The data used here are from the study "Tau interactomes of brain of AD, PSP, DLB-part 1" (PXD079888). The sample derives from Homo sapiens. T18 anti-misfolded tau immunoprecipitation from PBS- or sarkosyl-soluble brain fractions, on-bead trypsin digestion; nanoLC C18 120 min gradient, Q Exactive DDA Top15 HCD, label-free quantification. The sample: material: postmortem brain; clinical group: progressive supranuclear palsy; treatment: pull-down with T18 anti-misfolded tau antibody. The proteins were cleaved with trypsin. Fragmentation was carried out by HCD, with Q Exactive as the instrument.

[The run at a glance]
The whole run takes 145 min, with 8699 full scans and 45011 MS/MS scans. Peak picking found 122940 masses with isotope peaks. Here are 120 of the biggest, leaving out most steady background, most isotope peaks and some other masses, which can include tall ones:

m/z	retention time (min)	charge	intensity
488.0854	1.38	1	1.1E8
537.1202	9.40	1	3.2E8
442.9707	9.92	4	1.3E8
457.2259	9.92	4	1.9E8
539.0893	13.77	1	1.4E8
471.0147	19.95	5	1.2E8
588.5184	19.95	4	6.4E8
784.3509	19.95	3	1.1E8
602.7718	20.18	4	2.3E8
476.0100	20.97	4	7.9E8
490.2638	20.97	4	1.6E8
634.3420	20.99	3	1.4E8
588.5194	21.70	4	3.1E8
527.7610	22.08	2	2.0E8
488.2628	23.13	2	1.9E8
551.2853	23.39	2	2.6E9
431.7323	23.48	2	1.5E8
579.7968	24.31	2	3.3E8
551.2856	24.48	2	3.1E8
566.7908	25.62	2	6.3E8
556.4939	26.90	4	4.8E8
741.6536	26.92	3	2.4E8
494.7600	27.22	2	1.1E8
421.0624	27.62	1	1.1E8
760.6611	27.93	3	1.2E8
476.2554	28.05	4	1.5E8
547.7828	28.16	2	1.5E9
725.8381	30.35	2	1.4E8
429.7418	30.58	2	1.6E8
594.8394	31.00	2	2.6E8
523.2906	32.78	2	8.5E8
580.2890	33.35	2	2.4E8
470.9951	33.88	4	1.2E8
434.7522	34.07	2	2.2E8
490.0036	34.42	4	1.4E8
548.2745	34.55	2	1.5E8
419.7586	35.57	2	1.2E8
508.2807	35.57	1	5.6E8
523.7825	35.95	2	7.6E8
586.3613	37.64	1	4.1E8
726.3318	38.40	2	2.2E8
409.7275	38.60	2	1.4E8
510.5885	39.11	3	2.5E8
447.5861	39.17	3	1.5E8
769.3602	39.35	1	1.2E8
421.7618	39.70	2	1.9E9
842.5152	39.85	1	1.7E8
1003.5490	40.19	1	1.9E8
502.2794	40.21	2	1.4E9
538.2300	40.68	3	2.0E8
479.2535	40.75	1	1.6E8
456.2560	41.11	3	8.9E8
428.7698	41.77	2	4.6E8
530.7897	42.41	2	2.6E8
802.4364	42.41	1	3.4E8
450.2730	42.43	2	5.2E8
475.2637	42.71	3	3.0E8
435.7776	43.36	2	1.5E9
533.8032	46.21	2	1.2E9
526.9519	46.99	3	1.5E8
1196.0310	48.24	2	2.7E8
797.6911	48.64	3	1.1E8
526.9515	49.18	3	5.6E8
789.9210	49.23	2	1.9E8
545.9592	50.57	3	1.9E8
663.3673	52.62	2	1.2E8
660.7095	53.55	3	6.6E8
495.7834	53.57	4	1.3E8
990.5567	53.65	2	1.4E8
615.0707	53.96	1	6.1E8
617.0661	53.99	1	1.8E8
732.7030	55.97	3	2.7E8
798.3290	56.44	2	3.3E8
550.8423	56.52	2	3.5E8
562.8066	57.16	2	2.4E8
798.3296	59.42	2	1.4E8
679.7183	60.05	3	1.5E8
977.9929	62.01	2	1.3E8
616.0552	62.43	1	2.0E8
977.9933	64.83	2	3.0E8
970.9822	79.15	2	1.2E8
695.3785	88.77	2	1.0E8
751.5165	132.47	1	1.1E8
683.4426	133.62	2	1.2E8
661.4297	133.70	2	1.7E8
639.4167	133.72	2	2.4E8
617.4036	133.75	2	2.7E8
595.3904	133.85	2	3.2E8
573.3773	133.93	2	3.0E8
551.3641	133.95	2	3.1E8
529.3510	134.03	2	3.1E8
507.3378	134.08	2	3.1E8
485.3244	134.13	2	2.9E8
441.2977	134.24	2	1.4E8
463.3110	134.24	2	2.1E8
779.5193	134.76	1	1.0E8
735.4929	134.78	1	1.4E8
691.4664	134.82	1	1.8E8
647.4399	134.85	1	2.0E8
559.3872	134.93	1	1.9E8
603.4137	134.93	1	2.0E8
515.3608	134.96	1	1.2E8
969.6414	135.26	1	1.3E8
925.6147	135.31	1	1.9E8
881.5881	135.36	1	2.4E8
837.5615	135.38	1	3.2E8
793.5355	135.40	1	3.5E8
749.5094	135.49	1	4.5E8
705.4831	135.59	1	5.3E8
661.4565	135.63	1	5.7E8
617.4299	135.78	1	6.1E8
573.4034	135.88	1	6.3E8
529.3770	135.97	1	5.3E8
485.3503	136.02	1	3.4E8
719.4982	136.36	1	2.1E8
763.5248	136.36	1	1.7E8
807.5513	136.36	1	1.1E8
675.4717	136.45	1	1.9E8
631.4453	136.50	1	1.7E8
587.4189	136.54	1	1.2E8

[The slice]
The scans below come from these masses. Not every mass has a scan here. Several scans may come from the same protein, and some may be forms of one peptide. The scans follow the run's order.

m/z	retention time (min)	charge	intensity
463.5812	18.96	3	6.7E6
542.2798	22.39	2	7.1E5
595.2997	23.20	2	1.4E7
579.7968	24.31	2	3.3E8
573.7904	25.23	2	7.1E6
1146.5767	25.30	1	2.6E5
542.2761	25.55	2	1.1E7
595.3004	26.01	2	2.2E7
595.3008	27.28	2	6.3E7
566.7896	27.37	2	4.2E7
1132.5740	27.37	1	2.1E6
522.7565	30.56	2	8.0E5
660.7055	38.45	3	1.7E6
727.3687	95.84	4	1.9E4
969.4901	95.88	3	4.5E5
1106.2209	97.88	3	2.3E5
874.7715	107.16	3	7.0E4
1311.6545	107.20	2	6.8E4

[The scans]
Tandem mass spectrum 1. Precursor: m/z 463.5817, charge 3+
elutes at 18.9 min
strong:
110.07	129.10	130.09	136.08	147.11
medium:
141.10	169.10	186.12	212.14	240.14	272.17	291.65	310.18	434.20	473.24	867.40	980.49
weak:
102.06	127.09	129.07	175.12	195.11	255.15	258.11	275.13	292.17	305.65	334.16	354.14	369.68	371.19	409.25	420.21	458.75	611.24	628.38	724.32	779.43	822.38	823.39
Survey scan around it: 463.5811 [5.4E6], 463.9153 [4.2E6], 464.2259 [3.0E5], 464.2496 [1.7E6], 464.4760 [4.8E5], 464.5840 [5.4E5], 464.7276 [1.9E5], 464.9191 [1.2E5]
Identified fragments: 147.11 y1, 310.18 y2, 409.25 y3, 779.43 y7, 458.75 y8++, 129.07 b1, 473.24 b4, 305.65 b5++, 334.16 b6++, 369.68 b7++, 867.40 b8, 434.20 b8++, 980.49 b9, 129.10 y1-H2O, 130.09 y1-NH3, 292.17 y2-H2O, 240.14 b2-NH3, 258.11 GAE internal, 354.14 TDH internal, 371.19 GAEI internal, 102.06 imm E, 110.07 imm H, 136.08 imm Y
Putative IDs:
* [Carbamidomethyl]-AKTDHGAEIVYK (moderate, 70%)
* AK[Carbamidomethyl]TDHGAEIVYK (very low, 15%)
Positional isomers that this scan does not fully resolve.
Protein: Microtubule-associated protein tau (MAPT, P10636)

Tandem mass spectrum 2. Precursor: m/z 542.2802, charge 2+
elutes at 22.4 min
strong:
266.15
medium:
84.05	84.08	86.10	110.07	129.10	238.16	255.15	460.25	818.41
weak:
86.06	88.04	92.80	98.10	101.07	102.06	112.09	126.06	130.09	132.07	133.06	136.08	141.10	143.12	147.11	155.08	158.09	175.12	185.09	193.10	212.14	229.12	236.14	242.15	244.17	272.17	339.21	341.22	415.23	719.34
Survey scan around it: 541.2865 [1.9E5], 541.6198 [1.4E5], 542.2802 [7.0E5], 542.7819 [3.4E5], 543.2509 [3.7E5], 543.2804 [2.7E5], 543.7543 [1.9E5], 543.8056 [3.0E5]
Identified fragments: 175.12 y1, 272.17 y2, 460.25 y4, 719.34 y7, 818.41 y8, 266.15 b3, 158.09 y1-NH3, 255.15 y2-NH3, 238.16 a3, 185.09 SP internal, 88.04 imm D, 112.09 imm R-NH3
Putative IDs:
* S[Dehydrated]PVVSGDTSPR (moderate, 65%)
Protein: Microtubule-associated protein tau (MAPT, P10636), if the peptide is right

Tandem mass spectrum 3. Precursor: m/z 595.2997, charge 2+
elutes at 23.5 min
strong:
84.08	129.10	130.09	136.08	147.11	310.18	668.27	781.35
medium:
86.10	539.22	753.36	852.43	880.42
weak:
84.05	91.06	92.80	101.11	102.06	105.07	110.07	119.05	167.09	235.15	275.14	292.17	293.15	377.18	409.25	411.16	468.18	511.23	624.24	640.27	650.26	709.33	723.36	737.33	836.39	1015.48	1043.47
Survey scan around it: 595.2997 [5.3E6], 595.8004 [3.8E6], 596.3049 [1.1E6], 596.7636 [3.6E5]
Identified fragments: 147.11 y1, 310.18 y2, 409.25 y3, 411.16 b3, 468.18 b4, 539.22 b5, 668.27 b6, 781.35 b7, 880.42 b8, 129.10 y1-H2O, 130.09 y1-NH3, 292.17 y2-H2O, 293.15 y2-NH3, 650.26 b6-H2O, 511.23 a5, 640.27 a6, 753.36 a7, 852.43 a8, 84.05 imm E-H2O, 84.08 imm K-NH3, 86.10 imm L/I, 101.11 imm K, 102.06 imm E, 110.07 imm H, 136.08 imm Y
Putative IDs:
* TDH[Carbamidomethyl]GAEIVYK (low, 45%)
* TD[Carbamidomethyl]HGAEIVYK (very low, 15%)
* [Carbamidomethyl]-TDHGAEIVYK (very low, 15%)
Positional isomers that this scan does not fully resolve.
Protein: Microtubule-associated protein tau (MAPT, P10636), if the peptide is right

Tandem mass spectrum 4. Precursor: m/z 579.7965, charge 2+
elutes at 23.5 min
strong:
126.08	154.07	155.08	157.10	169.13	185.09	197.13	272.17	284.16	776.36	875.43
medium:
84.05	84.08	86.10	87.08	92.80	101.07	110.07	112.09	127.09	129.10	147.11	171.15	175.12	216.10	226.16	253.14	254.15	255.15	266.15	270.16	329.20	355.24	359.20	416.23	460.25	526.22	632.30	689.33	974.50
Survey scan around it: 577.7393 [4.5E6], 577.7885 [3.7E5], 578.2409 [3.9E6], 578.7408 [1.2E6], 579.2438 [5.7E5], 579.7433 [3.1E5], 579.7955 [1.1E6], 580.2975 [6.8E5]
Identified fragments: 175.12 y1, 272.17 y2, 359.20 y3, 460.25 y4, 632.30 y5, 689.33 y6, 776.36 y7, 875.43 y8, 974.50 y9, 185.09 b2, 284.16 b3, 255.15 y2-NH3, 266.15 b3-H2O, 157.10 a2, 169.13 PV-CO internal, 197.13 PV internal, 112.09 imm R-NH3
Putative IDs:
* SPVVSGD[Carbamidomethyl]TSPR (high, 90%)
Protein: Microtubule-associated protein tau (MAPT, P10636)

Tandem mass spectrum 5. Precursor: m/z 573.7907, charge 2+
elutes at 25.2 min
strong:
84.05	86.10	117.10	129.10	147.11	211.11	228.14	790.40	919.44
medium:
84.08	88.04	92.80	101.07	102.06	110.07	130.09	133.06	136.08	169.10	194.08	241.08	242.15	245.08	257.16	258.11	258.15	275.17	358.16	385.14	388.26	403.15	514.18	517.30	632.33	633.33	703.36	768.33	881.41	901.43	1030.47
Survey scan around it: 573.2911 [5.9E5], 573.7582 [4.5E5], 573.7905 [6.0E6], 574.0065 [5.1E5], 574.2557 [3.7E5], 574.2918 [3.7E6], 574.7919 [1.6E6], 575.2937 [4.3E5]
Identified fragments: 147.11 y1, 275.17 y2, 388.26 y3, 517.30 y4, 632.33 y5, 703.36 y6, 790.40 y7, 919.44 y8, 228.14 b2, 129.10 y1-H2O, 130.09 y1-NH3, 257.16 y2-H2O, 258.15 y2-NH3, 901.43 y8-H2O, 1030.47 y9-NH3, 211.11 b2-NH3, 242.15 LQ internal, 245.08 DE internal, 258.11 QE internal, 358.16 DEL internal, 403.15 ESAD internal, 84.05 imm E-H2O, 84.08 imm K-NH3, 86.10 imm L/I, 88.04 imm D, 101.07 imm Q, 102.06 imm E
Putative IDs:
* VQESADELQK (very high, 99%)
Protein: ADP-ribosylation factor 5 (ARF5, P84085)

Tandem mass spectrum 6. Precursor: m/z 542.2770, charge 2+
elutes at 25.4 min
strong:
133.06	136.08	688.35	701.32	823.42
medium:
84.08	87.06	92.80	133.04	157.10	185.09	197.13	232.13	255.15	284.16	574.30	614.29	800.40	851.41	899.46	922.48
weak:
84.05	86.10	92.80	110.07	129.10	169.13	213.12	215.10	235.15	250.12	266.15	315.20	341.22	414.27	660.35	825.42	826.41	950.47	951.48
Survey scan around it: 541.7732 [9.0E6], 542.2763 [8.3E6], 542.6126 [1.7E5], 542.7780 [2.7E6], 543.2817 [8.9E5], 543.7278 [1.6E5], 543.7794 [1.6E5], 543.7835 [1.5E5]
Identified fragments: 614.29 y6, 701.32 y7, 800.40 y8, 899.46 y9, 185.09 b2, 284.16 b3, 255.15 y2-NH3, 266.15 b3-H2O, 157.10 a2
Putative IDs:
* SPVVSGD[Dehydrated]TSPR (very low, 25%)
* SPVVSGDTS[Dehydrated]PR (very low, 10%)
Positional isomers that this scan does not fully resolve.
Protein: Microtubule-associated protein tau (MAPT, P10636), if the peptide is right

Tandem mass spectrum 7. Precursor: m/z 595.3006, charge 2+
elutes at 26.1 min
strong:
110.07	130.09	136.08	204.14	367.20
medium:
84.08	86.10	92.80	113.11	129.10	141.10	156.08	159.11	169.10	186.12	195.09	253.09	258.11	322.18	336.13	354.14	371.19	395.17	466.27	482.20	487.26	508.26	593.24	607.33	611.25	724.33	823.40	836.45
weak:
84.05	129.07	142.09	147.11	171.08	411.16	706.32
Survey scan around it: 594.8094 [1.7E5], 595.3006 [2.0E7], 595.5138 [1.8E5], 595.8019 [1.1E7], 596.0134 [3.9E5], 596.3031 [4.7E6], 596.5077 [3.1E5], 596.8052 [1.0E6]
Identified fragments: none
Putative IDs: no confident match

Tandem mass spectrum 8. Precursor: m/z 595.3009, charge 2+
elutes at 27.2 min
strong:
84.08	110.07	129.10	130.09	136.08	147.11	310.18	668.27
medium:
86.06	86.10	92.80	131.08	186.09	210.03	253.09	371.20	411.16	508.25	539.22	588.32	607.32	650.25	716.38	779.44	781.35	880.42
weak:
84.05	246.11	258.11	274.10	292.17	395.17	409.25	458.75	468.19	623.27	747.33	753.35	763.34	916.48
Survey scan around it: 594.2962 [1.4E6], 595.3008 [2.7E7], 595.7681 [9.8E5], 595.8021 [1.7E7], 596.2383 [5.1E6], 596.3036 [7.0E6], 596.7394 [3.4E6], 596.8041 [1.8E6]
Identified fragments: 147.11 y1, 310.18 y2, 409.25 y3, 779.44 y7, 458.75 y8++, 274.10 b2, 411.16 b3, 468.19 b4, 539.22 b5, 668.27 b6, 781.35 b7, 880.42 b8, 129.10 y1-H2O, 130.09 y1-NH3, 292.17 y2-H2O, 650.25 b6-H2O, 763.34 b7-H2O, 131.08 a1, 246.11 a2, 753.35 a7, 253.09 DH internal, 258.11 GAE internal, 371.20 GAEI internal, 395.17 HGAE internal, 84.05 imm E-H2O, 84.08 imm K-NH3, 86.10 imm L/I, 110.07 imm H, 136.08 imm Y
Putative IDs:
* [Carbamidomethyl]-TDHGAEIVYK (low, 60%)
* TD[Carbamidomethyl]HGAEIVYK (very low, 15%)
Positional isomers that this scan does not fully resolve.
Protein: Microtubule-associated protein tau (MAPT, P10636), if the peptide is right

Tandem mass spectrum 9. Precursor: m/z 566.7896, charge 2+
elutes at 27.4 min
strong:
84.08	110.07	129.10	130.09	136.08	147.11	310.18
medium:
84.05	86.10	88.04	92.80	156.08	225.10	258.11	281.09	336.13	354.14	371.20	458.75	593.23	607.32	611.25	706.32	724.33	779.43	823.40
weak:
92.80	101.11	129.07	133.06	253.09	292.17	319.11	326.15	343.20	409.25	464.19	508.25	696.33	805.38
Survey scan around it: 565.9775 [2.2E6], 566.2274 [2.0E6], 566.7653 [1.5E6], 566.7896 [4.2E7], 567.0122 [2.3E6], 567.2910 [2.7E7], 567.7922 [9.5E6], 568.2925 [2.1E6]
Identified fragments: 147.11 y1, 310.18 y2, 409.25 y3, 779.43 y7, 458.75 y8++, 354.14 b3, 611.25 b6, 724.33 b7, 823.40 b8, 129.10 y1-H2O, 130.09 y1-NH3, 292.17 y2-H2O, 336.13 b3-H2O, 464.19 b5-H2O, 593.23 b6-H2O, 706.32 b7-H2O, 805.38 b8-H2O, 326.15 a3, 696.33 a7, 129.07 GA internal, 225.10 DH-CO internal, 253.09 DH internal, 258.11 GAE internal, 371.20 GAEI internal, 84.05 imm E-H2O, 84.08 imm K-NH3, 86.10 imm L/I, 88.04 imm D, 101.11 imm K, 110.07 imm H, 136.08 imm Y
Putative IDs:
* TDHGAEIVYK (very high, 99%)
Protein: Microtubule-associated protein tau (MAPT, P10636)

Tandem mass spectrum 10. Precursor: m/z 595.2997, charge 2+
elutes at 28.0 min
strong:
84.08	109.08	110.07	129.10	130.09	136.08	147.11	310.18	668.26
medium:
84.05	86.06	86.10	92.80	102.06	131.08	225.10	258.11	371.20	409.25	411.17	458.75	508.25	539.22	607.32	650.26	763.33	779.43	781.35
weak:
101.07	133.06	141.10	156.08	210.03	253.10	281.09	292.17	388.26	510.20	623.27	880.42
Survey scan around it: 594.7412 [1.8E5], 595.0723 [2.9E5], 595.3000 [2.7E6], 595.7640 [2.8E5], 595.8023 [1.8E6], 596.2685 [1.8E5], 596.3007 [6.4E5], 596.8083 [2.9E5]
Identified fragments: 147.11 y1, 310.18 y2, 409.25 y3, 779.43 y7, 458.75 y8++, 411.17 b3, 539.22 b5, 668.26 b6, 781.35 b7, 880.42 b8, 129.10 y1-H2O, 130.09 y1-NH3, 292.17 y2-H2O, 650.26 b6-H2O, 763.33 b7-H2O, 131.08 a1, 225.10 DH-CO internal, 253.10 DH internal, 258.11 GAE internal, 371.20 GAEI internal, 84.05 imm E-H2O, 84.08 imm K-NH3, 86.10 imm L/I, 102.06 imm E, 110.07 imm H, 136.08 imm Y
Putative IDs:
* [Carbamidomethyl]-TDHGAEIVYK (very low, 35%)
* TD[Carbamidomethyl]HGAEIVYK (very low, 35%)
Positional isomers that this scan does not fully resolve.
Protein: Microtubule-associated protein tau (MAPT, P10636), if the peptide is right

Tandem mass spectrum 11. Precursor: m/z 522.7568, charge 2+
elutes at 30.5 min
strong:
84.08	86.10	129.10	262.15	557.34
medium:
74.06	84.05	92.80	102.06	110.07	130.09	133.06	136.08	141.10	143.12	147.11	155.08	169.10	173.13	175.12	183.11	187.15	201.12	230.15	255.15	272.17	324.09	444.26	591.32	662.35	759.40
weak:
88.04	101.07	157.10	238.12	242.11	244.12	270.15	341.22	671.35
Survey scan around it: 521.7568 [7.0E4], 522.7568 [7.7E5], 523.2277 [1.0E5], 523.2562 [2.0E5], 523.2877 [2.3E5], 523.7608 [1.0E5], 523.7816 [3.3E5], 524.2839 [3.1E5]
Identified fragments: none
Putative IDs: unidentified

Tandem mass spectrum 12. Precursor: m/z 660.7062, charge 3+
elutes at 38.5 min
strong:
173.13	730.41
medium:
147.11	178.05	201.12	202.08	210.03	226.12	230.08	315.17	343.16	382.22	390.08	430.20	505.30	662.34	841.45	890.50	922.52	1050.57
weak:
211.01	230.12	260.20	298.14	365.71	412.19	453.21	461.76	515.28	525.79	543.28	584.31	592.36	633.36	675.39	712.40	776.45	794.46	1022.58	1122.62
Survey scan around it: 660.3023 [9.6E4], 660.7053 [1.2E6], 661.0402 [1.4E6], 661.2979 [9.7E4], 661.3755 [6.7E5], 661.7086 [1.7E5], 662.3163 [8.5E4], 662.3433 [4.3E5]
Identified fragments: 147.11 y1, 260.20 y2, 505.30 y5, 633.36 y6, 730.41 y7, 365.71 y7++, 890.50 y16++, 201.12 b2, 712.40 y7-H2O, 841.45 y8-NH3, 173.13 a2, 226.12 PQ internal, 230.12 TQ internal, 382.22 PQR internal, 584.31 PQSGTL internal, 592.36 PQRPL internal
Putative IDs:
* LSPQRPLTTQQPQSGTLK (high, 90%)
Protein: Synapsin-2 (SYN2, Q92777)

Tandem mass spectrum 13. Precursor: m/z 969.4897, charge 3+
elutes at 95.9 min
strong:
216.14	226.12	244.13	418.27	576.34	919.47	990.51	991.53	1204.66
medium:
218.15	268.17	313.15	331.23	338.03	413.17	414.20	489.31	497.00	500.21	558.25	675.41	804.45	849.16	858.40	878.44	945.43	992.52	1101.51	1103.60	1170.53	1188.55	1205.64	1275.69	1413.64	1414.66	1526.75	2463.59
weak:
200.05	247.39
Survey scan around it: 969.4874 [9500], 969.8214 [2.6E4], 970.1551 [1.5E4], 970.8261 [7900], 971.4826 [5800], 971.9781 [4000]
Identified fragments: 218.15 y2, 331.23 y3, 418.27 y4, 489.31 y5, 576.34 y6, 675.41 y7, 804.45 y8, 919.47 y9, 990.51 y10, 1103.60 y11, 1204.66 y12, 1275.69 y13, 226.12 PQ internal, 313.15 SPQ internal
Putative IDs:
* NVSSTGSIDMVDSPQLATLADEVSASLAK (high, 90%)
Protein: Microtubule-associated protein tau (MAPT, P10636)

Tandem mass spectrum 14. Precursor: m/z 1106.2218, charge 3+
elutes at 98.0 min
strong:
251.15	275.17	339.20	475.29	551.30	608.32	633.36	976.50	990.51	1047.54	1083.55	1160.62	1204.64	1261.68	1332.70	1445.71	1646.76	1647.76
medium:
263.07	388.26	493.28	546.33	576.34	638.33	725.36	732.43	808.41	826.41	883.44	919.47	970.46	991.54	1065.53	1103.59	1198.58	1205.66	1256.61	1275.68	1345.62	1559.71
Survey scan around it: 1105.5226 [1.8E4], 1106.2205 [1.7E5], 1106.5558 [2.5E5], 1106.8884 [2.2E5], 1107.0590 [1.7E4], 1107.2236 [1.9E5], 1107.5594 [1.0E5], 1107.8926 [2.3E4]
Identified fragments: none
Putative IDs: no confident match

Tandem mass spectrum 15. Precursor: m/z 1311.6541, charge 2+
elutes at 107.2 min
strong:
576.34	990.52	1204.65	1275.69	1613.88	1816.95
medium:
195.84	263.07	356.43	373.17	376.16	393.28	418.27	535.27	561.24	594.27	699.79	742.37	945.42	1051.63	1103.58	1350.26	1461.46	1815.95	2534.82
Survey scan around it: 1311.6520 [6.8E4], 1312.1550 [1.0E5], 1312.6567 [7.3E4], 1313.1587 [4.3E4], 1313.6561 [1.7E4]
Compared with scan 13, the neutral mass is about 284.15 Da lighter. Recurring here: scan 13's y4, y6, y10, y12 and y13.
Identified fragments: 418.27 y4, 576.34 y6, 990.52 y10, 1204.65 y12, 1275.69 y13, 1613.88 y16, 1815.95 y18, 945.42 b10-CH4SO, 263.07 DM[Oxidation] internal, 373.17 GSID internal, 376.16 IDM[Oxidation] internal, 1816.95 y18 M+1
Putative IDs:
* STGSIDM[Oxidation]VDSPQLATLADEVSASLAK (high, 90%)
Protein: Microtubule-associated protein tau (MAPT, P10636)

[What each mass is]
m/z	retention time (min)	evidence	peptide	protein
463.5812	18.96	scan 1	[Carbamidomethyl]-AKTDHGAEIVYK (site uncertain)	MAPT
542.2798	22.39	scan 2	S[Dehydrated]PVVSGDTSPR (uncertain)	MAPT, if the peptide is right
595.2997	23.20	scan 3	TDH[Carbamidomethyl]GAEIVYK (only a guess)	MAPT, if the peptide is right
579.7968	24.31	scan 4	SPVVSGD[Carbamidomethyl]TSPR	MAPT
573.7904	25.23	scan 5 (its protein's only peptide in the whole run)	VQESADELQK	ARF5 (rests on one peptide)
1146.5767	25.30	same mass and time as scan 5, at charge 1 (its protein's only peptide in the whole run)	VQESADELQK	ARF5 (rests on one peptide)
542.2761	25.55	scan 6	SPVVSGD[Dehydrated]TSPR (only a guess)	MAPT, if the peptide is right
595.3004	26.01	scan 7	unknown	-
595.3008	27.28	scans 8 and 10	[Carbamidomethyl]-TDHGAEIVYK (uncertain)	MAPT, if the peptide is right
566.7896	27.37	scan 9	TDHGAEIVYK	MAPT
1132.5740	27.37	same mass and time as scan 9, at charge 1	TDHGAEIVYK	MAPT
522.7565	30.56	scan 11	unknown	-
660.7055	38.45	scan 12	LSPQRPLTTQQPQSGTLK	SYN2
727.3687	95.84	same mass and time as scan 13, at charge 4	NVSSTGSIDMVDSPQLATLADEVSASLAK	MAPT
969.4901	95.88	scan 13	NVSSTGSIDMVDSPQLATLADEVSASLAK	MAPT
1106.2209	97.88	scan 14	unknown	-
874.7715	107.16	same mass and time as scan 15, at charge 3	STGSIDM[Oxidation]VDSPQLATLADEVSASLAK	MAPT
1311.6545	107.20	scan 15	STGSIDM[Oxidation]VDSPQLATLADEVSASLAK	MAPT

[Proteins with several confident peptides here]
- Scans 1, 4, 9, 13 and 15: 5 peptides of Microtubule-associated protein tau (MAPT, P10636). These scans cover residues 701-723 and 727-755 of its 758 residues. Scans 2, 3, 6, 8 and 10 may belong here too.